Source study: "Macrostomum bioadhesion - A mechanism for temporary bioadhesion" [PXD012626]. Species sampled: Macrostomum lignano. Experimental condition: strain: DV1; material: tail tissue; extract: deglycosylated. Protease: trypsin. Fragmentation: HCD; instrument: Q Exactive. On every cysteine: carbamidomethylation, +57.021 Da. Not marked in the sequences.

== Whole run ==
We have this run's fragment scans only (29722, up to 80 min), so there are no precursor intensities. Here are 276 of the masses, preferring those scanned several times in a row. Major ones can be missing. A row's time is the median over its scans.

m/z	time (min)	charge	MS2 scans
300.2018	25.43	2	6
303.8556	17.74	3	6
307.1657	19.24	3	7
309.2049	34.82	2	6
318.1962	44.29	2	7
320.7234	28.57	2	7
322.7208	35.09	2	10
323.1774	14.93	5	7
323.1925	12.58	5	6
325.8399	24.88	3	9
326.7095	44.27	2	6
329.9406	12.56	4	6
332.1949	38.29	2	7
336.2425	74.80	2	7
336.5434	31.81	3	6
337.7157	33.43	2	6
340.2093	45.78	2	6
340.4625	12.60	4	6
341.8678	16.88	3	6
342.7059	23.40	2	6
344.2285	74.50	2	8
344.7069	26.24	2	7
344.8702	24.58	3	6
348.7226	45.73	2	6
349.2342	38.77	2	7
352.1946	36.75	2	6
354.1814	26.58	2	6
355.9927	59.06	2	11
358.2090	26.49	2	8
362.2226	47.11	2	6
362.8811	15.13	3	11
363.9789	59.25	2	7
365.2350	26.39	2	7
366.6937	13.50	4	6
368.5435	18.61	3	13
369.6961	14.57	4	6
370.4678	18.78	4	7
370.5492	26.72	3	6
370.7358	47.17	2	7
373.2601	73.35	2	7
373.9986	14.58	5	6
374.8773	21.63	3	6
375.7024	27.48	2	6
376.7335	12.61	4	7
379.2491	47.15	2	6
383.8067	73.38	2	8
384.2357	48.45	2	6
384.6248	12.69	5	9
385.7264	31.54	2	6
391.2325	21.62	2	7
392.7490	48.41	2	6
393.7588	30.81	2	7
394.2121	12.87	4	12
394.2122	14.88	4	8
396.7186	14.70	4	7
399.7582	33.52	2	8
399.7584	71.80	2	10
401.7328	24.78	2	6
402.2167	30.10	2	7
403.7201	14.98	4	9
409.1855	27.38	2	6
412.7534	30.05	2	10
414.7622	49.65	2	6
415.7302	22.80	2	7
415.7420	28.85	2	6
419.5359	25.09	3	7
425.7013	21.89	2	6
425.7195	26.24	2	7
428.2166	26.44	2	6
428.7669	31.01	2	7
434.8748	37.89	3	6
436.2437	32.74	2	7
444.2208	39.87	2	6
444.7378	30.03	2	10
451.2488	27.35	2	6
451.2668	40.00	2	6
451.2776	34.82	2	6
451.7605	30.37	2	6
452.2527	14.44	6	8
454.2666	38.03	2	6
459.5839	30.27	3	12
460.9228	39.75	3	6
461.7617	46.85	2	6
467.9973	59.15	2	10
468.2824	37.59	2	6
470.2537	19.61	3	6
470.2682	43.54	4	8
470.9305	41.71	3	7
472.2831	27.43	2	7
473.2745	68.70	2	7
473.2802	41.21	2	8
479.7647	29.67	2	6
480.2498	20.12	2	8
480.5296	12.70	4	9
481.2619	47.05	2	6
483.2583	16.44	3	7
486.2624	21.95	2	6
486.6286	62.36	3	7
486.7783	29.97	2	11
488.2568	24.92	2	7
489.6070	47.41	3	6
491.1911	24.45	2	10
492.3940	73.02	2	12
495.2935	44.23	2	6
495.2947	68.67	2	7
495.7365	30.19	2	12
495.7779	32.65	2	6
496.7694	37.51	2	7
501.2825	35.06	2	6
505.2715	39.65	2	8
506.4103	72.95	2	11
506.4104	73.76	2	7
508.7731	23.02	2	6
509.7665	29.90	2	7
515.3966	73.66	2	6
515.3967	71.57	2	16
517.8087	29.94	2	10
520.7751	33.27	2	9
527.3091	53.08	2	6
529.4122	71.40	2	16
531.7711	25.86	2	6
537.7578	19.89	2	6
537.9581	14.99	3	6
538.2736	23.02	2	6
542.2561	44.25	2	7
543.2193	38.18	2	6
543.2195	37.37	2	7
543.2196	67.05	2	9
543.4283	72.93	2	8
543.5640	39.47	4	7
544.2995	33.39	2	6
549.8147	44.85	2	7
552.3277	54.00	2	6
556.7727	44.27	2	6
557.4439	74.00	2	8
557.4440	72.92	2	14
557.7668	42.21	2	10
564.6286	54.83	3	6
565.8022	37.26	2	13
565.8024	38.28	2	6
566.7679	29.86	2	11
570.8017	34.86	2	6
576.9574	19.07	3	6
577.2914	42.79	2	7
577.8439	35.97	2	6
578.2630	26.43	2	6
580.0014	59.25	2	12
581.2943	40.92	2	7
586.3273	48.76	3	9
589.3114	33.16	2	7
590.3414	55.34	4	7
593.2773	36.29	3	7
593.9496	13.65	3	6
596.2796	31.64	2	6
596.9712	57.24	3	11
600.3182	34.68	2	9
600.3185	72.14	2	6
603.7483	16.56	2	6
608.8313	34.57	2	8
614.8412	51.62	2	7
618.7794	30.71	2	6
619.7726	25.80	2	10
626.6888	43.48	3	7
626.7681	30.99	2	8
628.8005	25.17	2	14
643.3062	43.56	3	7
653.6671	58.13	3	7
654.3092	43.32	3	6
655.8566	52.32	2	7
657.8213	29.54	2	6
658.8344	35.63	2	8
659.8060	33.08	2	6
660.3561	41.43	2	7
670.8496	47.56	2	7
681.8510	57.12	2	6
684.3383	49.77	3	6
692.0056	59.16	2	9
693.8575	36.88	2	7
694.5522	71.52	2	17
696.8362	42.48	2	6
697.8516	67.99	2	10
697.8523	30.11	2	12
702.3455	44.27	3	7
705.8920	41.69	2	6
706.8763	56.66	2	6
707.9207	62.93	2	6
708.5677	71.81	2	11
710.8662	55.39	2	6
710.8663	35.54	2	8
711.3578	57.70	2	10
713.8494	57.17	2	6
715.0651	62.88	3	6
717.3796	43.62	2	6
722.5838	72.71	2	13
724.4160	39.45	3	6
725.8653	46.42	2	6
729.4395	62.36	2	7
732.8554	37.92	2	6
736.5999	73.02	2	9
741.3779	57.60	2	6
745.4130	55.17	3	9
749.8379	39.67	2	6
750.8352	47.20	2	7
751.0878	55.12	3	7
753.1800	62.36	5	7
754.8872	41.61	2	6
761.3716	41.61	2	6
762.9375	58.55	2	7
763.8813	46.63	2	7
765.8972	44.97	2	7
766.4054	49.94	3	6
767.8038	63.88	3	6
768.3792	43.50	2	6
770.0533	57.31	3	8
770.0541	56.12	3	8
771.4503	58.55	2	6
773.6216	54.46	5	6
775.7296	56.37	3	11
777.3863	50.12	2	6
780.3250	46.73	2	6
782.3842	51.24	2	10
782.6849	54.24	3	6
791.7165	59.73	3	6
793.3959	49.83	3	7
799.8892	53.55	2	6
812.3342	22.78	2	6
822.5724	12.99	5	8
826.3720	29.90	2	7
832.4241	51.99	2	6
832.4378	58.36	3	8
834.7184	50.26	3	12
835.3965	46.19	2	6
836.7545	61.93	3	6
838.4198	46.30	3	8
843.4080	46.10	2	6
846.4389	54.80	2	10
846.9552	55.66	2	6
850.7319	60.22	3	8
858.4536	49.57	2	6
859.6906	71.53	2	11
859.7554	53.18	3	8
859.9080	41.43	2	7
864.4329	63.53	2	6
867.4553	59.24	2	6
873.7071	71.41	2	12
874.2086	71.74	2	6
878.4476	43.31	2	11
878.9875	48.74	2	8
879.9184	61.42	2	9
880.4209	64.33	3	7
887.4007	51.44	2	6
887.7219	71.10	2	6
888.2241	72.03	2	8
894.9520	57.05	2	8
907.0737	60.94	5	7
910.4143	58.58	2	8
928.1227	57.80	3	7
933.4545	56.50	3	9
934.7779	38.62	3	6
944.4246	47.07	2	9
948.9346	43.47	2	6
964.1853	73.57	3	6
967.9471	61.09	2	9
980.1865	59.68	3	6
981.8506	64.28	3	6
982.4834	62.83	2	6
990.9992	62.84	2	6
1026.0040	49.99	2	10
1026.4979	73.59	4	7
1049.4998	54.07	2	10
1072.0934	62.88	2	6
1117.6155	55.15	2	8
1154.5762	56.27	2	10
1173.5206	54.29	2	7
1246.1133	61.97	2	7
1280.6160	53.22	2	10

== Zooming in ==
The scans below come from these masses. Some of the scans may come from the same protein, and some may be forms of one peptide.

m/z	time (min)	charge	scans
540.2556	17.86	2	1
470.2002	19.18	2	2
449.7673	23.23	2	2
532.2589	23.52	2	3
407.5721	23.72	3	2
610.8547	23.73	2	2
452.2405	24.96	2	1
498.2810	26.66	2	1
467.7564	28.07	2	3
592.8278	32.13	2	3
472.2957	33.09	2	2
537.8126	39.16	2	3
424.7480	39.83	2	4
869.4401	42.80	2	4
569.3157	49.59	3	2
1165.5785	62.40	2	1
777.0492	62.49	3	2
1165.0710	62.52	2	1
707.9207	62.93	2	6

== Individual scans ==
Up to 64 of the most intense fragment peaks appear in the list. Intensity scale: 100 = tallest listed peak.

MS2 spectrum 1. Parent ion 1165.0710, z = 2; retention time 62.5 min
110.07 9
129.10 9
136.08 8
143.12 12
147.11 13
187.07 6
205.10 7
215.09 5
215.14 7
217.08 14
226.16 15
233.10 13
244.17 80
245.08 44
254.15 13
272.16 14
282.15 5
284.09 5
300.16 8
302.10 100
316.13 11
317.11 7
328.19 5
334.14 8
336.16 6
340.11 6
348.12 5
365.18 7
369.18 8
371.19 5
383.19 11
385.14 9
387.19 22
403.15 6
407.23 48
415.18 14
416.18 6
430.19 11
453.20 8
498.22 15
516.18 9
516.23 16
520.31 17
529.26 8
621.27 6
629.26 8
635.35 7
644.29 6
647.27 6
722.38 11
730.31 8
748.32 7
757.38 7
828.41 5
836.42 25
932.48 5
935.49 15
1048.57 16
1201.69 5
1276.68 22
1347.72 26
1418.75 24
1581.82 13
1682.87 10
Ions assigned: y1 +K = 147.11 | y2 +P = 244.17 | y3 +Y = 407.23 | y4 +I = 520.31 | y5 +D = 635.35 | y6 +S = 722.38 | y7 +N = 836.42 | y8 +V = 935.49 | y9 +L = 1048.57 | y11 +ID = 1276.68 | y12 +A = 1347.72 | y13 +A = 1418.75 | y14 +Y = 1581.82 | y15 +T = 1682.87 | b2 +DE = 245.08 | b3 +G = 302.10 | b4 +I = 415.18 | b5 +T = 516.23 | b6 +M = 647.27 | b7 +T = 748.32 | y1-H2O = 129.10 | y2-H2O = 226.16 | b3-H2O = 284.09 | b5-H2O = 498.22 | b6-H2O = 629.26 | b7-H2O = 730.31 | a2 = 217.08 | a4 = 387.19 | internal EG = 187.07 | internal TM-CO = 205.10 | internal TM-H2O = 215.09 | internal IT = 215.14 | internal TM = 233.10 | internal GIT-H2O = 254.15 | internal GIT = 272.16 | internal EGI-H2O = 282.15 | internal EGI = 300.16 | internal TMT-H2O = 316.13 | internal NSD = 317.11 | internal DLV = 328.19 | internal TMT = 334.14 | internal TYA = 336.16 | internal AAID = 371.19 | internal VNSD = 416.18 | internal NSDI = 430.19 | Y immonium = 136.08
Peptide: DEGITMTYAAIDLVNSDIYPK
Estimated confidence: 99%
Source protein: VWFA domain-containing protein (A0A1I8JFZ9)

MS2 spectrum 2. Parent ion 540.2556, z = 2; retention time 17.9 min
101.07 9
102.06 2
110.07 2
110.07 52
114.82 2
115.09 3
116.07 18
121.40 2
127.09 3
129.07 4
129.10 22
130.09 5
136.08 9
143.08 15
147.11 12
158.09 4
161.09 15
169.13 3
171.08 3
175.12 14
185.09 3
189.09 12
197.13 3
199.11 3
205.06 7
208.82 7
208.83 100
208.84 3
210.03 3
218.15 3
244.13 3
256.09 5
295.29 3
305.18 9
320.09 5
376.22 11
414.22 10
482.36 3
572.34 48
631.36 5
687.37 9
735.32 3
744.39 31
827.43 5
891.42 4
Ions assigned: y1 +K = 147.11 | y2 +A = 218.15 | y3 +S = 305.18 | y4 +A = 376.22 | y6 +PV = 572.34 | y7 +D = 687.37 | y8 +G = 744.39 | y9 +M(ox) = 891.42 | b2 +ST = 189.09 | y1-H2O = 129.10 | y1-NH3 = 130.09 | y9-CH4SO = 827.43 | b2-H2O = 171.08 | a2 = 161.09 | internal M(ox)GD = 320.09
Peptide: STM(ox)GDPVASAK
Estimated confidence: 99%
Source protein: VWFA domain-containing protein (A0A1I8JFZ9)

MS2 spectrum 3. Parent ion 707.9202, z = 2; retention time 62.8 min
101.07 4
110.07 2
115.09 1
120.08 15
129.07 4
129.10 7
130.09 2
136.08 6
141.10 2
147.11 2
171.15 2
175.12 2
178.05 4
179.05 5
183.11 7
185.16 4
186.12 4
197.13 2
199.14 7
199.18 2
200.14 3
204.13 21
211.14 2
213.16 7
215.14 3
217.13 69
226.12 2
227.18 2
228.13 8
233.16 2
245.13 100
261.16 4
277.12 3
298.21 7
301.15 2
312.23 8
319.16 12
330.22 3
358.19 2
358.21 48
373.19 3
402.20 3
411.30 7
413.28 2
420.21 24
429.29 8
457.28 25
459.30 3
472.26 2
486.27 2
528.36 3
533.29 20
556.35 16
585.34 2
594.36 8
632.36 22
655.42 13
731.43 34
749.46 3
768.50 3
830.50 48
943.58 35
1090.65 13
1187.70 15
Ions assigned: y1 +K = 147.11 | y2 +G = 204.13 | y3 +D = 319.16 | y4 +T = 420.21 | y5 +I = 533.29 | y6 +V = 632.36 | y7 +V = 731.43 | y8 +V = 830.50 | y9 +I = 943.58 | y10 +F = 1090.65 | y11 +P = 1187.70 | y11++ = 594.36 | b2 +AG = 129.07 | b3 +V = 228.13 | b5 +PF = 472.26 | b6 +I = 585.34 | y1-H2O = 129.10 | y1-NH3 = 130.09 | y2-H2O = 186.12 | y3-H2O = 301.15 | y4-H2O = 402.20 | a2 = 101.07 | a3 = 200.14 | internal VV-CO = 171.15 | internal IV-CO = 185.16 | internal VP = 197.13 | internal VV = 199.14 | internal IV = 213.16 | internal IT = 215.14 | internal PF-CO = 217.13 | internal FI-CO = 233.16 | internal PF = 245.13 | internal FI = 261.16 | internal VVV = 298.21 | internal IVV = 312.23 | internal PFI = 358.21 | internal IVVV = 411.30 | internal VVIT = 413.28 | internal VPFI = 457.28 | internal FIVV = 459.30 | internal PFIVV = 556.35 | internal PFIVVV = 655.42 | F immonium = 120.08
Peptide: AGVPFIVVVITDGK
Estimated confidence: 99%
Source protein: VWFA domain-containing protein (A0A1I8JFZ9)

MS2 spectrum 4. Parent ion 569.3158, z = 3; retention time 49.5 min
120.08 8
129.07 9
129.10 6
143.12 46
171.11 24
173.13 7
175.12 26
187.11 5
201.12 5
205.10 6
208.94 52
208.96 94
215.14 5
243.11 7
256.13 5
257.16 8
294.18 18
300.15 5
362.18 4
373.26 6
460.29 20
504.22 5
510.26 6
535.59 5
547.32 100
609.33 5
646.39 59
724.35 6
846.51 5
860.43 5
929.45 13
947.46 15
Ions assigned: y1 +R = 175.12 | y3 +VV = 373.26 | y4 +S = 460.29 | y5 +S = 547.32 | y6 +V = 646.39 | y8 +SI = 846.51 | b2 +AG = 129.07 | b3 +N = 243.11 | b5 +FN = 504.22 | b8 +KLD = 860.43 | b9 +S = 947.46 | y2-NH3 = 257.16 | b9-H2O = 929.45 | internal SI-CO = 173.13 | internal VS = 187.11 | internal SI = 201.12 | F immonium = 120.08
Peptide: AGNFNKLDSIVSSVVR
Estimated confidence: 99%
Source protein: VWFA domain-containing protein (A0A1I8JFZ9)

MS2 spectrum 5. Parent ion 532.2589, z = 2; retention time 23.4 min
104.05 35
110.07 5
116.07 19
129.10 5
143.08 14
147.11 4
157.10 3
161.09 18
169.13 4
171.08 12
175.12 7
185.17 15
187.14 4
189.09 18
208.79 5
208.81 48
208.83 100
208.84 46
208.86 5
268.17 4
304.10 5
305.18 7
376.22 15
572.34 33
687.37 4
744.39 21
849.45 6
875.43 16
Compared with scan 2, this peptide measures about 15.99 Da lighter. The peaks in common include scan 2's b2, y1, y3, y4, y6, y7 and y8. Shifted by that mass: that scan's y9 to 875.43.
Ions assigned: y1 +K = 147.11 | y3 +SA = 305.18 | y4 +A = 376.22 | y6 +PV = 572.34 | y7 +D = 687.37 | y8 +G = 744.39 | y9 +M = 875.43 | b2 +ST = 189.09 | y1-H2O = 129.10 | b2-H2O = 171.08 | a2 = 161.09 | internal PVA = 268.17 | internal MGD = 304.10 | M immonium = 104.05
Peptide: STMGDPVASAK
Estimated confidence: 99%
Source protein: VWFA domain-containing protein (A0A1I8JFZ9)

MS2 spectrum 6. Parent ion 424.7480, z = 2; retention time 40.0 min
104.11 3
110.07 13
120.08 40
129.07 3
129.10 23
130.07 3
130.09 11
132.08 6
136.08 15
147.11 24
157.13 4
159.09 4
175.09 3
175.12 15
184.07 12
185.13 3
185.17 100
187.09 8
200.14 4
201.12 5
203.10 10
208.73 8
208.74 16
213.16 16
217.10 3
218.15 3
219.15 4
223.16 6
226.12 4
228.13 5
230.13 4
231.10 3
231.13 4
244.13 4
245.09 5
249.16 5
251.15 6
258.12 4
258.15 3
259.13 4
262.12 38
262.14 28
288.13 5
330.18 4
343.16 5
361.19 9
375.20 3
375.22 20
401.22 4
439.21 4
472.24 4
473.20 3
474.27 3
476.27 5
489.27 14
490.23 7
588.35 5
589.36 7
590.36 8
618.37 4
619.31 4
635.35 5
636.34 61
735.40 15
Ions assigned: y1 +K = 147.11 | y2 +D = 262.14 | y3 +L = 375.22 | y4 +N = 489.27 | y5 +F = 636.34 | y6 +V = 735.40 | b2 +LV = 213.16 | b4 +FN = 474.27 | y1-H2O = 129.10 | y1-NH3 = 130.09 | y2-H2O = 244.13 | y4-NH3 = 472.24 | y5-NH3 = 619.31 | a2 = 185.17 | internal NL-CO = 200.14 | internal NL = 228.13 | internal FN = 262.12 | internal NLD = 343.16 | internal VFN = 361.19 | internal FNL = 375.20 | internal FNLD = 490.23 | F immonium = 120.08
Peptide: LVFNLDK
Estimated confidence: 95%
Source protein: VWFA domain-containing protein (A0A1I8JFZ9)

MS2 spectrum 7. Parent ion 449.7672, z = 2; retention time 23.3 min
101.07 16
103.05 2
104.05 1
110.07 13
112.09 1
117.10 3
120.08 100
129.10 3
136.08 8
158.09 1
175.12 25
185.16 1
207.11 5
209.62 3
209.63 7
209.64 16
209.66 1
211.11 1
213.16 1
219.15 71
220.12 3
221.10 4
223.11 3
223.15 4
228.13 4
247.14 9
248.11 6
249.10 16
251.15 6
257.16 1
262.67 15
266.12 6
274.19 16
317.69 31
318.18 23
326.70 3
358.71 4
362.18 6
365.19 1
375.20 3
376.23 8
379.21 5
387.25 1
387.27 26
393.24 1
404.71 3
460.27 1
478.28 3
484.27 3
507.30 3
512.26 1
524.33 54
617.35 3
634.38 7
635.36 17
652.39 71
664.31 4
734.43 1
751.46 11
Ions assigned: y1 +R = 175.12 | y2 +V = 274.19 | y3 +I = 387.27 | y4 +H = 524.33 | y4++ = 262.67 | y5 +Q = 652.39 | y5++ = 326.70 | y6 +V = 751.46 | y6++ = 376.23 | b2 +FV = 247.14 | b3 +Q = 375.20 | b4 +H = 512.26 | y1-NH3 = 158.09 | y2-NH3 = 257.16 | y4-NH3 = 507.30 | y5-NH3 = 635.36 | y5-NH3++ = 318.18 | y6-NH3 = 734.43 | a2 = 219.15 | a4 = 484.27 | internal IV-CO = 185.16 | internal IV = 213.16 | internal HI-CO = 223.15 | internal VQ = 228.13 | internal HI = 251.15 | internal QH = 266.12 | internal VQH = 365.19 | internal QHI = 379.21 | internal VQHI = 478.28 | Q immonium = 101.07 | H immonium = 110.07 | R-NH3 immonium = 112.09 | F immonium = 120.08
Peptide: FVQHIVR
Estimated confidence: 99%
Source protein: VWFA domain-containing protein (A0A1I8JFZ9)

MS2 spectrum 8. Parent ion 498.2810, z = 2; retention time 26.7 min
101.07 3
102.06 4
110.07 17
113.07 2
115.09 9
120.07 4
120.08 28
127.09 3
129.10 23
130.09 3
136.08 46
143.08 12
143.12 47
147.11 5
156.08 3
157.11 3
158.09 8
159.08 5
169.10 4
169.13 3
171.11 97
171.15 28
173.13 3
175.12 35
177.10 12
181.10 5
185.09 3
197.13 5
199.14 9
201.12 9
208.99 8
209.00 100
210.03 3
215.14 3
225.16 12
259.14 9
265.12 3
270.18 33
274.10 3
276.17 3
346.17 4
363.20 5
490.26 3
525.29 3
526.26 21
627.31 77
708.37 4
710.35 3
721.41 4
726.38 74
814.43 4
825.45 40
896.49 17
Ions assigned: y1 +R = 175.12 | y2 +T = 276.17 | y3 +S = 363.20 | y4 +Y = 526.26 | y5 +T = 627.31 | y6 +V = 726.38 | y7 +V = 825.45 | y8 +A = 896.49 | b2 +VA = 171.11 | b3 +V = 270.18 | y1-H2O = 157.11 | y1-NH3 = 158.09 | y2-NH3 = 259.14 | y3-NH3 = 346.17 | y6-H2O = 708.37 | a2 = 143.12 | internal VV-CO = 171.15 | internal VT-CO = 173.13 | internal VV = 199.14 | internal VT = 201.12 | internal TY = 265.12 | Y immonium = 136.08
Peptide: VAVVTYSTR
Estimated confidence: 99%
Source protein: VWFA domain-containing protein (A0A1I8JFZ9)

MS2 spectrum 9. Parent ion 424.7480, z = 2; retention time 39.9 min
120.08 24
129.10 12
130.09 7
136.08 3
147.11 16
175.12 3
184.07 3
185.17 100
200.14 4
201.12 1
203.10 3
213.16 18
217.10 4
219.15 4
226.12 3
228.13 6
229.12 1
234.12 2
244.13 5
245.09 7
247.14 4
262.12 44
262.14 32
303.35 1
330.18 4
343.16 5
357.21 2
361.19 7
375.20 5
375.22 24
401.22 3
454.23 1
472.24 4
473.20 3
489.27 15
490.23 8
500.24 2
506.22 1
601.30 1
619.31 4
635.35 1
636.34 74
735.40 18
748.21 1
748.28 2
Same precursor as scan 6 and at about the same time. The peaks in common include scan 6's b2, y1, y2, y3, y4, y5 and y6.
Ions assigned: y1 +K = 147.11 | y2 +D = 262.14 | y3 +L = 375.22 | y4 +N = 489.27 | y5 +F = 636.34 | y6 +V = 735.40 | b2 +LV = 213.16 | y1-H2O = 129.10 | y1-NH3 = 130.09 | y2-H2O = 244.13 | y3-H2O = 357.21 | y4-NH3 = 472.24 | y5-NH3 = 619.31 | a2 = 185.17 | internal NL-CO = 200.14 | internal LD-CO = 201.12 | internal VF-CO = 219.15 | internal NL = 228.13 | internal LD = 229.12 | internal FN-CO = 234.12 | internal VF = 247.14 | internal FN = 262.12 | internal NLD = 343.16 | internal VFN = 361.19 | internal FNL = 375.20 | internal FNLD = 490.23 | F immonium = 120.08
Peptide: LVFNLDK
Estimated confidence: 98%
Source protein: VWFA domain-containing protein (A0A1I8JFZ9)

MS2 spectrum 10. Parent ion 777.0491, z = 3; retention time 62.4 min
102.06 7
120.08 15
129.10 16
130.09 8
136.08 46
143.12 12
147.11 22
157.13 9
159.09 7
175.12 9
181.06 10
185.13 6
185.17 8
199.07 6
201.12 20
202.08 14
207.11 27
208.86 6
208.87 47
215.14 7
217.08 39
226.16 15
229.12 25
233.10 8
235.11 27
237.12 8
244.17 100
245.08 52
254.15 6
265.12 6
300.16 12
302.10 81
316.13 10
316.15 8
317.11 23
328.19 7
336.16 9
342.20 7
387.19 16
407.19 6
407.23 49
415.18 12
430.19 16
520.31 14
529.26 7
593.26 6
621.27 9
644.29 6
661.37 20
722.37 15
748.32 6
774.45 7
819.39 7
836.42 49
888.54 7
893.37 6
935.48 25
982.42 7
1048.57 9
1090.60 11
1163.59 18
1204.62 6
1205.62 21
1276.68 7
Same neutral mass as scan 1, at another charge and at about the same time. The peaks in common include that scan's y2, y3, y4, y6, y7, y8, y9 and y11.
Ions assigned: y1 +K = 147.11 | y2 +P = 244.17 | y3 +Y = 407.23 | y4 +I = 520.31 | y6 +SD = 722.37 | y7 +N = 836.42 | y8 +V = 935.48 | y9 +L = 1048.57 | y10 +D = 1163.59 | y11 +I = 1276.68 | b2 +DE = 245.08 | b3 +G = 302.10 | b4 +I = 415.18 | b7 +TMT = 748.32 | b9 +YA = 982.42 | y1-H2O = 129.10 | y1-NH3 = 130.09 | y2-H2O = 226.16 | y7-NH3 = 819.39 | b8-H2O = 893.37 | a2 = 217.08 | a4 = 387.19 | internal AI-CO = 157.13 | internal AI = 185.13 | internal ID-CO = 201.12 | internal NS = 202.08 | internal YA-CO = 207.11 | internal IT = 215.14 | internal ID = 229.12 | internal TM = 233.10 | internal YA = 235.11 | internal TY-CO = 237.12 | internal TY = 265.12 | internal EGI = 300.16 | internal SDI = 316.15 | internal NSD = 317.11 | internal DLV = 328.19 | internal TYA = 336.16 | internal IDL = 342.20 | internal TYAA = 407.19 | internal NSDI = 430.19 | E immonium = 102.06 | Y immonium = 136.08
Peptide: DEGITMTYAAIDLVNSDIYPK
Estimated confidence: 99%
Source protein: VWFA domain-containing protein (A0A1I8JFZ9)

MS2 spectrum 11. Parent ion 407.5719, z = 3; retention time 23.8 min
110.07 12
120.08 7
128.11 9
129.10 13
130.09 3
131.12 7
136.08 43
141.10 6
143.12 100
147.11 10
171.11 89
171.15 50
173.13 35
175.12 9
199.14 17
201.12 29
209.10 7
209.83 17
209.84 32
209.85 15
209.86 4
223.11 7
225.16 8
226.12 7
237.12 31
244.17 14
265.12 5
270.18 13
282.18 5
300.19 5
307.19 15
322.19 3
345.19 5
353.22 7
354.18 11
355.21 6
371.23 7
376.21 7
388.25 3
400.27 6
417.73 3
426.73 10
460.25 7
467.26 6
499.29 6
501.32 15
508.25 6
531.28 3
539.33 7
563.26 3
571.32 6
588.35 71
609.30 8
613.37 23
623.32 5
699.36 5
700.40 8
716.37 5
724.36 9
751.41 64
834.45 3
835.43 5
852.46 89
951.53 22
Against scan 8, this peptide measures about 225.15 Da heavier. The peaks in common include that scan's b2 and b3. Moved by the same mass: that scan's y1 to 400.27 (y3 here), y2 to 501.32 (y4 here), y3 to 588.35 (y5 here), y4 to 751.41 (y6 here), y5 to 852.46 (y7 here).
Ions assigned: y1 +K = 147.11 | y2 +P = 244.17 | y3 +R = 400.27 | y4 +T = 501.32 | y5 +S = 588.35 | y6 +Y = 751.41 | y6++ = 376.21 | y7 +T = 852.46 | y7++ = 426.73 | y8 +V = 951.53 | b2 +VA = 171.11 | b3 +V = 270.18 | y1-H2O = 129.10 | y1-NH3 = 130.09 | y5-NH3 = 571.32 | y7-H2O = 834.45 | y7-NH3 = 835.43 | y7-H2O++ = 417.73 | y8-H2O++ = 467.26 | a2 = 143.12 | internal VV-CO = 171.15 | internal VT-CO = 173.13 | internal VV = 199.14 | internal VT = 201.12 | internal TY-CO = 237.12 | internal TY = 265.12 | internal VVT-H2O = 282.18 | internal VVT = 300.19 | internal STR = 345.19 | internal TRP = 355.21 | internal AVVT = 371.23 | internal YSTR = 508.25 | Y immonium = 136.08
Peptide: VAVVTYSTRPK
Estimated confidence: 99%
Source protein: VWFA domain-containing protein (A0A1I8JFZ9)

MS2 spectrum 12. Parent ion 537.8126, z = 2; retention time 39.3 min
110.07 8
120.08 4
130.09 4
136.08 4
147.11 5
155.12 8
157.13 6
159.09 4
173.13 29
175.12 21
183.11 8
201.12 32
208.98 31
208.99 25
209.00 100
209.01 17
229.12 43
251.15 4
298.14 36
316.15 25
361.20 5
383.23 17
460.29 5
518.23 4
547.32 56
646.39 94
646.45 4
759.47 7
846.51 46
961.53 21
Compared with scan 4, the neutral mass is about 631.31 Da lighter. The peaks in common include scan 4's y1, y4, y5, y6 and y8. Shifted by that mass: scan 4's b8 to 229.12 (b2 here), b9 to 316.15 (b3 here).
Ions assigned: y1 +R = 175.12 | y4 +SVV = 460.29 | y5 +S = 547.32 | y6 +V = 646.39 | y7 +I = 759.47 | y8 +S = 846.51 | y9 +D = 961.53 | b2 +LD = 229.12 | b3 +S = 316.15 | b3-H2O = 298.14 | a2 = 201.12
Peptide: LDSIVSSVVR
Estimated confidence: 99%
Source protein: VWFA domain-containing protein (A0A1I8JFZ9)

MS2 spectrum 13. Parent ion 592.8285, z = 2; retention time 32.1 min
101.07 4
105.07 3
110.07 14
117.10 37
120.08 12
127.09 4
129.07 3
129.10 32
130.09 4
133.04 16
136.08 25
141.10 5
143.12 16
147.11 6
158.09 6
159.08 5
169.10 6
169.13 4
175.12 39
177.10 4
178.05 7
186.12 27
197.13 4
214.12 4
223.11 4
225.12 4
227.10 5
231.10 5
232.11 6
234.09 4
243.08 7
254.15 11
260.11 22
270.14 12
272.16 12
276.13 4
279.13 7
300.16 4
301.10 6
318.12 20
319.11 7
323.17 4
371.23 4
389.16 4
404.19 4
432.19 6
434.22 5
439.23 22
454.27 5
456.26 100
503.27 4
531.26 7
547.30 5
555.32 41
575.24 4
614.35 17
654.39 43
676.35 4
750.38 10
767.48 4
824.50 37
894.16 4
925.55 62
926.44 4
Ions assigned: y1 +R = 175.12 | y4 +PPS = 456.26 | y5 +V = 555.32 | y6 +V = 654.39 | y7 +L = 767.48 | y8 +G = 824.50 | y9 +T = 925.55 | b2 +VC = 260.11 | b5 +TGL = 531.26 | y1-NH3 = 158.09 | y4-NH3 = 439.23 | y9-H2O++ = 454.27 | a2 = 232.11 | a5 = 503.27 | internal TG = 159.08 | internal VP-CO = 169.13 | internal VP = 197.13 | internal TGL-H2O = 254.15 | internal TGL = 272.16 | internal CTG-H2O = 301.10 | internal CTG = 319.11 | internal TGLV = 371.23 | internal CTGL = 432.19 | C(cam) immonium = 133.04
Peptide: VCTGLVVPPSR
Estimated confidence: 99%
Source protein: VWFA domain-containing protein (A0A1I8JFZ9)

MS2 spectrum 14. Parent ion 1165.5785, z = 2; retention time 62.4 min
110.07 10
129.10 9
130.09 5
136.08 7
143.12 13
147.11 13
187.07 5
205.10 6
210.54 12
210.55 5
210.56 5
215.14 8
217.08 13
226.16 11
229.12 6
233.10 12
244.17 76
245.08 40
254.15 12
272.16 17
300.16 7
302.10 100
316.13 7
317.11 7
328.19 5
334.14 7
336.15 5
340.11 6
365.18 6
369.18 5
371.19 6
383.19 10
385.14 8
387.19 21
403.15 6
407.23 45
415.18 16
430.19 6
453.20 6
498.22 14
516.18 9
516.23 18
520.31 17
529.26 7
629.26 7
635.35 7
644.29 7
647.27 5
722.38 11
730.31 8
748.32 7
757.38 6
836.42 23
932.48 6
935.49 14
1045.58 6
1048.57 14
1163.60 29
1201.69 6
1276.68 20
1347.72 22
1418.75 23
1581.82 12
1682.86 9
Ions assigned: y1 +K = 147.11 | y2 +P = 244.17 | y3 +Y = 407.23 | y4 +I = 520.31 | y6 +SD = 722.38 | y7 +N = 836.42 | y8 +V = 935.49 | y9 +L = 1048.57 | y10 +D = 1163.60 | y11 +I = 1276.68 | y12 +A = 1347.72 | y13 +A = 1418.75 | y14 +Y = 1581.82 | y15 +T = 1682.86 | b2 +DE = 245.08 | b3 +G = 302.10 | b4 +I = 415.18 | b5 +T = 516.23 | b6 +M = 647.27 | b7 +T = 748.32 | y1-H2O = 129.10 | y1-NH3 = 130.09 | y2-H2O = 226.16 | b5-H2O = 498.22 | b6-H2O = 629.26 | b7-H2O = 730.31 | a2 = 217.08 | a4 = 387.19 | internal EG = 187.07 | internal TM-CO = 205.10 | internal IT = 215.14 | internal ID = 229.12 | internal TM = 233.10 | internal GIT-H2O = 254.15 | internal GIT = 272.16 | internal EGI = 300.16 | internal TMT-H2O = 316.13 | internal NSD = 317.11 | internal DLV = 328.19 | internal TMT = 334.14 | internal TYA = 336.15 | internal AAID = 371.19 | internal NSDI = 430.19 | Y immonium = 136.08
Peptide: DEGITMTYAAIDLVNSDIYPK as its M+1 isotope
Estimated confidence: 90%
Source protein: VWFA domain-containing protein (A0A1I8JFZ9)

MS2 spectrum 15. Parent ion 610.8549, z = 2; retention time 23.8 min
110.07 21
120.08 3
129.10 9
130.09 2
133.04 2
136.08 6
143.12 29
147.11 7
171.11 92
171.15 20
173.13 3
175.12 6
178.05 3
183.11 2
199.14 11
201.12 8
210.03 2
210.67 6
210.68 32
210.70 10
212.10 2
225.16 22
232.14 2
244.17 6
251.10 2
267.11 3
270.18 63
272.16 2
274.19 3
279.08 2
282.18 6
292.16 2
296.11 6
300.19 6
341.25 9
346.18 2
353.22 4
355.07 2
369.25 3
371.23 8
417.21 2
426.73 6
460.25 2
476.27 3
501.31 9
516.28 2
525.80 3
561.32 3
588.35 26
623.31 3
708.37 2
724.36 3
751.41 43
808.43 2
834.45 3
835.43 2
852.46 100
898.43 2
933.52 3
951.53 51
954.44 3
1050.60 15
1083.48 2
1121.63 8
The same neutral mass as scan 11, at another charge and at about the same time. Recurring here: that scan's y1, y2, y4, y5, y6, y7, y7++ and y8.
Ions assigned: y1 +K = 147.11 | y2 +P = 244.17 | y4 +TR = 501.31 | y5 +S = 588.35 | y6 +Y = 751.41 | y7 +T = 852.46 | y7++ = 426.73 | y8 +V = 951.53 | y8++ = 476.27 | y9 +V = 1050.60 | y9++ = 525.80 | y10 +A = 1121.63 | y10++ = 561.32 | b2 +VA = 171.11 | b3 +V = 270.18 | b4 +V = 369.25 | y1-H2O = 129.10 | y1-NH3 = 130.09 | y7-H2O = 834.45 | y7-NH3 = 835.43 | y8-H2O = 933.52 | a2 = 143.12 | a4 = 341.25 | internal VV-CO = 171.15 | internal VT-CO = 173.13 | internal VT-H2O = 183.11 | internal VV = 199.14 | internal VT = 201.12 | internal YS = 251.10 | internal VVT-H2O = 282.18 | internal VVT = 300.19 | internal AVVT = 371.23 | Y immonium = 136.08
Peptide: VAVVTYSTRPK
Estimated confidence: 99%
Source protein: VWFA domain-containing protein (A0A1I8JFZ9)

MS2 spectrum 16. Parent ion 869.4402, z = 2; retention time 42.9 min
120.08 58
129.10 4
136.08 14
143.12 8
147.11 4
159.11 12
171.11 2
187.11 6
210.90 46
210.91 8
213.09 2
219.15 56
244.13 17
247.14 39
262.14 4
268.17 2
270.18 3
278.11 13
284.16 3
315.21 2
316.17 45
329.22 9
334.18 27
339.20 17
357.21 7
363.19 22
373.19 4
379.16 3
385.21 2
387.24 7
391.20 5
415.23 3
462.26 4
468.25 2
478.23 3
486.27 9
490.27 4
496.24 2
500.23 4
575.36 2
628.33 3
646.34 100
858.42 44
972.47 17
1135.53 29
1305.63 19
Ions assigned: y1 +K = 147.11 | y2 +D = 262.14 | y3 +T = 363.19 | y4 +V = 462.26 | y6 +PS = 646.34 | y8 +PD = 858.42 | y9 +N = 972.47 | y10 +Y = 1135.53 | y12 +GI = 1305.63 | b2 +FV = 247.14 | b3 +S = 334.18 | b5 +VG = 490.27 | y1-H2O = 129.10 | y2-H2O = 244.13 | y6-H2O = 628.33 | b3-H2O = 316.17 | b4-H2O = 415.23 | a2 = 219.15 | internal GI-CO = 143.12 | internal VS-CO = 159.11 | internal GI = 171.11 | internal VS = 187.11 | internal PD = 213.09 | internal VGI = 270.18 | internal YN = 278.11 | internal PSV = 284.16 | internal SVGI = 357.21 | internal PSVT = 385.21 | internal IYN = 391.20 | internal PDPSV = 496.24 | internal PSVTD = 500.23 | F immonium = 120.08 | Y immonium = 136.08
Peptide: FVSVGIYNPDPSVTDK
Estimated confidence: 99%
Source protein: VWFA domain-containing protein (A0A1I8JFZ9)

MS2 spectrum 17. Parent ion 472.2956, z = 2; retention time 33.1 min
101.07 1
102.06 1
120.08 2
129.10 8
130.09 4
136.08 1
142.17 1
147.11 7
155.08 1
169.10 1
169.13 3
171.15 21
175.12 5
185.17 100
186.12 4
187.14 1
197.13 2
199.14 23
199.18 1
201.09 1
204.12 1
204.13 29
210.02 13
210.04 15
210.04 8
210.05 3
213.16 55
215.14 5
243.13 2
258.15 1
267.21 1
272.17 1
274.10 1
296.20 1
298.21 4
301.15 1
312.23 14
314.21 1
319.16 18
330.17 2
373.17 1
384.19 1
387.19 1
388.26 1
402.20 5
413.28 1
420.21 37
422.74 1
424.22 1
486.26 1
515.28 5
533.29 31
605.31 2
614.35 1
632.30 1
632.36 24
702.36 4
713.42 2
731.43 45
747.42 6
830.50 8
Relative to scan 3, this peptide measures about 471.25 Da lighter. The peaks in common include scan 3's y1, y2, y3, y4, y5, y6, y7 and y8.
Ions assigned: y1 +K = 147.11 | y2 +G = 204.13 | y3 +D = 319.16 | y4 +T = 420.21 | y5 +I = 533.29 | y6 +V = 632.36 | y7 +V = 731.43 | y8 +V = 830.50 | b2 +IV = 213.16 | b3 +V = 312.23 | y1-H2O = 129.10 | y1-NH3 = 130.09 | y2-H2O = 186.12 | y3-H2O = 301.15 | y4-H2O = 402.20 | y5-H2O = 515.28 | y5-H2O++ = 258.15 | y6-H2O = 614.35 | y7-H2O = 713.42 | a2 = 185.17 | internal VV-CO = 171.15 | internal IT-CO = 187.14 | internal IT-H2O = 197.13 | internal VV = 199.14 | internal IT = 215.14 | internal TDG = 274.10 | internal VIT-H2O = 296.20 | internal VVV = 298.21 | internal VIT = 314.21 | internal ITD = 330.17 | internal ITDG = 387.19 | internal VVIT = 413.28
Peptide: IVVVITDGK
Estimated confidence: 99%
Source protein: VWFA domain-containing protein (A0A1I8JFZ9)

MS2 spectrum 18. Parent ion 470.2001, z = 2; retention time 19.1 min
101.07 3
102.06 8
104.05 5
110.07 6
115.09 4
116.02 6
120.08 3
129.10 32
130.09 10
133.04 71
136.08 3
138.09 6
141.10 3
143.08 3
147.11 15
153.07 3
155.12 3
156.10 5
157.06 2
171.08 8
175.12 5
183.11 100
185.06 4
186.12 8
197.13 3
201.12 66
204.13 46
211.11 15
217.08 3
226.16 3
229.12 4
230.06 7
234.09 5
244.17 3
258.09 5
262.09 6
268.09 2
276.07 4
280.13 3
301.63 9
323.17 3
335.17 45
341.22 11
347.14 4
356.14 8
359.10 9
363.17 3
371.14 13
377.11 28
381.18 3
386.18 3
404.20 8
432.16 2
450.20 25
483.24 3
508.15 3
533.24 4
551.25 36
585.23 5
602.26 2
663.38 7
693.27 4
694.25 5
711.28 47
Ions assigned: y1 +K = 147.11 | y2 +G = 204.13 | y3 +M = 335.17 | y4 +D = 450.20 | y5 +T = 551.25 | y6 +C = 711.28 | y6++ = 356.14 | b2 +EV = 229.12 | y1-H2O = 129.10 | y1-NH3 = 130.09 | y2-H2O = 186.12 | y5-H2O = 533.24 | y6-H2O = 693.27 | y6-NH3 = 694.25 | y6-H2O++ = 347.14 | b2-H2O = 211.11 | b3-H2O = 371.14 | a1 = 102.06 | a2 = 201.12 | internal TD = 217.08 | internal CT-CO = 234.09 | internal CT = 262.09 | internal CTD-H2O = 359.10 | internal CTD = 377.11 | internal CTDM = 508.15 | M immonium = 104.05 | C(cam) immonium = 133.04
Peptide: EVCTDMGK
Estimated confidence: 99%
Source protein: VWFA domain-containing protein (A0A1I8JFZ9)

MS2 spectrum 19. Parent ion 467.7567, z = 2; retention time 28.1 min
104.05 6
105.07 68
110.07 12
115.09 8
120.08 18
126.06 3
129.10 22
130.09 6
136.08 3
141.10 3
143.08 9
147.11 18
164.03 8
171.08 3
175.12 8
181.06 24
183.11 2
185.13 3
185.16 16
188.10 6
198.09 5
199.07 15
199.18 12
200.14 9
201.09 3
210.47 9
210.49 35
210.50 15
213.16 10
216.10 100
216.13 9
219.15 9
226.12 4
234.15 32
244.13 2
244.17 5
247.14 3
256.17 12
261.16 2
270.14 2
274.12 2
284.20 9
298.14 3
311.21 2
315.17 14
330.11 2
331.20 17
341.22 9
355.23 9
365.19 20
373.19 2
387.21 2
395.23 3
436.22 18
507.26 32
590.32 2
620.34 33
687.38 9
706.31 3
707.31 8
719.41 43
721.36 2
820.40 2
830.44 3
Ions assigned: y1 +K = 147.11 | y2 +S = 234.15 | y3 +M = 365.19 | y4 +A = 436.22 | y5 +A = 507.26 | y6 +L = 620.34 | y7 +V = 719.41 | b2 +SQ = 216.10 | b3 +V = 315.17 | y1-H2O = 129.10 | y1-NH3 = 130.09 | y2-H2O = 216.13 | y8-NH3 = 830.44 | b2-H2O = 198.09 | b2-NH3 = 199.07 | b3-NH3 = 298.14 | a2 = 188.10 | internal AA-CO = 115.09 | internal AA = 143.08 | internal LA = 185.13 | internal VL-CO = 185.16 | internal VL = 213.16 | internal LAA = 256.17 | internal AAM = 274.12 | internal VLA = 284.20 | internal QVL = 341.22 | internal VLAA = 355.23 | internal LAAM = 387.21 | M immonium = 104.05
Peptide: SQVLAAMSK
Estimated confidence: 99%
Source protein: VWFA domain-containing protein (A0A1I8JFZ9)

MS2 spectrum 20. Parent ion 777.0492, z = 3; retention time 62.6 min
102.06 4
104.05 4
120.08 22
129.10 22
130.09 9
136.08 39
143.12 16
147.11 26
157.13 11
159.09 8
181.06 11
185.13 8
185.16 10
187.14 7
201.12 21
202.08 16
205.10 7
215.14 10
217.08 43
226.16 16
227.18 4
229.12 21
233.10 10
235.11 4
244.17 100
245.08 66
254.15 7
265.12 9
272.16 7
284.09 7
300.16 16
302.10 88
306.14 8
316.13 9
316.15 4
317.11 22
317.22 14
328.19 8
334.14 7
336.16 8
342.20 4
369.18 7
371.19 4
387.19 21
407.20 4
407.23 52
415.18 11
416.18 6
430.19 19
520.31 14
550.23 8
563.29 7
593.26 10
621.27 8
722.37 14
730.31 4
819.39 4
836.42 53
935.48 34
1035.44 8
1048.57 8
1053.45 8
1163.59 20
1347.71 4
Same precursor as scan 10 and at about the same time. Recurring here: that scan's y2, y3, y4, y6, y7, y8, y9 and y10.
Ions assigned: y1 +K = 147.11 | y2 +P = 244.17 | y3 +Y = 407.23 | y4 +I = 520.31 | y6 +SD = 722.37 | y7 +N = 836.42 | y8 +V = 935.48 | y9 +L = 1048.57 | y10 +D = 1163.59 | y12 +AI = 1347.71 | b2 +DE = 245.08 | b3 +G = 302.10 | b4 +I = 415.18 | b10 = 1053.45 | y1-H2O = 129.10 | y1-NH3 = 130.09 | y2-H2O = 226.16 | y7-NH3 = 819.39 | b3-H2O = 284.09 | b7-H2O = 730.31 | b10-H2O = 1035.44 | a2 = 217.08 | a4 = 387.19 | internal AI-CO = 157.13 | internal AI = 185.13 | internal IT-CO = 187.14 | internal ID-CO = 201.12 | internal NS = 202.08 | internal TM-CO = 205.10 | internal IT = 215.14 | internal ID = 229.12 | internal TM = 233.10 | internal YA = 235.11 | internal GIT-H2O = 254.15 | internal TY = 265.12 | internal GIT = 272.16 | internal EGI = 300.16 | internal YAA = 306.14 | internal TMT-H2O = 316.13 | internal SDI = 316.15 | internal NSD = 317.11 | internal DLV = 328.19 | internal TMT = 334.14 | internal TYA = 336.16 | internal IDL = 342.20 | internal AAID = 371.19 | internal VNSD = 416.18 | internal NSDI = 430.19 | E immonium = 102.06 | M immonium = 104.05 | Y immonium = 136.08
Peptide: DEGITMTYAAIDLVNSDIYPK
Estimated confidence: 99%
Source protein: VWFA domain-containing protein (A0A1I8JFZ9)

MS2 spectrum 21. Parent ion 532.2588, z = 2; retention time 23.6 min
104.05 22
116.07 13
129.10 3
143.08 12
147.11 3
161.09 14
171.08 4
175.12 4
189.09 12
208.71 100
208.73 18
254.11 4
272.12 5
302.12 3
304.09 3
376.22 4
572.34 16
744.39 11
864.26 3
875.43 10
The same precursor as scan 5 and at about the same time. The peaks in common include that scan's b2, y1, y4, y6, y8 and y9.
Ions assigned: y1 +K = 147.11 | y4 +ASA = 376.22 | y6 +PV = 572.34 | y8 +GD = 744.39 | y9 +M = 875.43 | b2 +ST = 189.09 | y1-H2O = 129.10 | b2-H2O = 171.08 | b3-H2O = 302.12 | a2 = 161.09 | internal MGD = 304.09 | M immonium = 104.05
Peptide: STMGDPVASAK
Estimated confidence: 99%
Source protein: VWFA domain-containing protein (A0A1I8JFZ9)

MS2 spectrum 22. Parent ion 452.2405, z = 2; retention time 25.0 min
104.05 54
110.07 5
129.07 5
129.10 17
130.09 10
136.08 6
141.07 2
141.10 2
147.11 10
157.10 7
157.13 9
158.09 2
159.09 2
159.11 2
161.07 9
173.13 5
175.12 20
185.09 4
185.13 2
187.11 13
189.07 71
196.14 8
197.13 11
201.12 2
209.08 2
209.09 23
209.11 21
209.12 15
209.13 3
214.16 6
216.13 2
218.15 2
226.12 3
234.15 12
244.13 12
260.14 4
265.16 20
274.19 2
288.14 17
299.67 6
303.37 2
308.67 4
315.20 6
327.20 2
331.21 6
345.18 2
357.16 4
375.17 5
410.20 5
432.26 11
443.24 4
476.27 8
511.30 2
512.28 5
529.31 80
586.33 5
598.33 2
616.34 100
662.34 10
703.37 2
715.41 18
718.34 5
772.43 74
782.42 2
Ions assigned: y1 +R = 175.12 | y2 +V = 274.19 | y3 +G = 331.21 | y4 +T = 432.26 | y5 +P = 529.31 | y5++ = 265.16 | y6 +S = 616.34 | y6++ = 308.67 | y7 +V = 715.41 | y8 +G = 772.43 | b2 +MG = 189.07 | b3 +V = 288.14 | b4 +S = 375.17 | y1-NH3 = 158.09 | y5-H2O = 511.30 | y5-NH3 = 512.28 | y6-H2O = 598.33 | y6-H2O++ = 299.67 | b4-H2O = 357.16 | a2 = 161.07 | a3 = 260.14 | precursor-H2O++ = 443.24 | internal GV-CO = 129.10 | internal GV = 157.10 | internal VS-CO = 159.11 | internal SP = 185.09 | internal VS = 187.11 | internal GVS-H2O = 226.12 | internal GVS = 244.13 | M immonium = 104.05
Peptide: MGVSPTGVR
Estimated confidence: 99%
Source protein: VWFA domain-containing protein (A0A1I8JFZ9)

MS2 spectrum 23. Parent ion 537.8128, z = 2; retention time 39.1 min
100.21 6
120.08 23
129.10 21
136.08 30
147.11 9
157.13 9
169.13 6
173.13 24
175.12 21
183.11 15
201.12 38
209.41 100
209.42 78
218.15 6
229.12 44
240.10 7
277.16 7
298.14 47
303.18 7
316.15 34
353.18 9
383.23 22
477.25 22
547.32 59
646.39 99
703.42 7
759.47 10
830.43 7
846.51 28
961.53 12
Same precursor as scan 12 and at about the same time. Recurring here: that scan's b2, b3, y1, y5, y6, y7, y8 and y9.
Ions assigned: y1 +R = 175.12 | y5 = 547.32 | y6 +V = 646.39 | y7 +I = 759.47 | y8 +S = 846.51 | y9 +D = 961.53 | b2 +LD = 229.12 | b3 +S = 316.15 | b3-H2O = 298.14 | a2 = 201.12
Peptide: LDSIVSSVVR
Estimated confidence: 99%
Source protein: VWFA domain-containing protein (A0A1I8JFZ9)

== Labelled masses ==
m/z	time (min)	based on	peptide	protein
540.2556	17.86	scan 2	STM(ox)GDPVASAK	VWFA domain-containing protein (A0A1I8JFZ9)
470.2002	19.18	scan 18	EVCTDMGK	VWFA domain-containing protein (A0A1I8JFZ9)
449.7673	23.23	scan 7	FVQHIVR	VWFA domain-containing protein (A0A1I8JFZ9)
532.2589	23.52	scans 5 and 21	STMGDPVASAK	VWFA domain-containing protein (A0A1I8JFZ9)
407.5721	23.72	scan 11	VAVVTYSTRPK	VWFA domain-containing protein (A0A1I8JFZ9)
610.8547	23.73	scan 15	VAVVTYSTRPK	VWFA domain-containing protein (A0A1I8JFZ9)
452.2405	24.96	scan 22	MGVSPTGVR	VWFA domain-containing protein (A0A1I8JFZ9)
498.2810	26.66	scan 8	VAVVTYSTR	VWFA domain-containing protein (A0A1I8JFZ9)
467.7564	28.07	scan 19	SQVLAAMSK	VWFA domain-containing protein (A0A1I8JFZ9)
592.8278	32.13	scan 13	VCTGLVVPPSR	VWFA domain-containing protein (A0A1I8JFZ9)
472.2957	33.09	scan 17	IVVVITDGK	VWFA domain-containing protein (A0A1I8JFZ9)
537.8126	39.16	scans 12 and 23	LDSIVSSVVR	VWFA domain-containing protein (A0A1I8JFZ9)
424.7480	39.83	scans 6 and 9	LVFNLDK	VWFA domain-containing protein (A0A1I8JFZ9)
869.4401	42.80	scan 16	FVSVGIYNPDPSVTDK	VWFA domain-containing protein (A0A1I8JFZ9)
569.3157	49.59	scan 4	AGNFNKLDSIVSSVVR	VWFA domain-containing protein (A0A1I8JFZ9)
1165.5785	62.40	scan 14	DEGITMTYAAIDLVNSDIYPK as its M+1 isotope	VWFA domain-containing protein (A0A1I8JFZ9)
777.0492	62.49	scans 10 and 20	DEGITMTYAAIDLVNSDIYPK	VWFA domain-containing protein (A0A1I8JFZ9)
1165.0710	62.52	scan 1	DEGITMTYAAIDLVNSDIYPK	VWFA domain-containing protein (A0A1I8JFZ9)
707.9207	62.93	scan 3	AGVPFIVVVITDGK	VWFA domain-containing protein (A0A1I8JFZ9)

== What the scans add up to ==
- Scans 1, 2, 3, 4, 5, 6, 7, 8, 9, 10, 11, 12, 13, 14, 15, 16, 17, 18, 19, 20, 21, 22 and 23: 15 peptides of VWFA domain-containing protein (A0A1I8JFZ9). These scans cover residues 537-547, 576-582, 584-610, 615-623, 627-647, 650-674, 683-698 and 716-739 of its 5061 residues.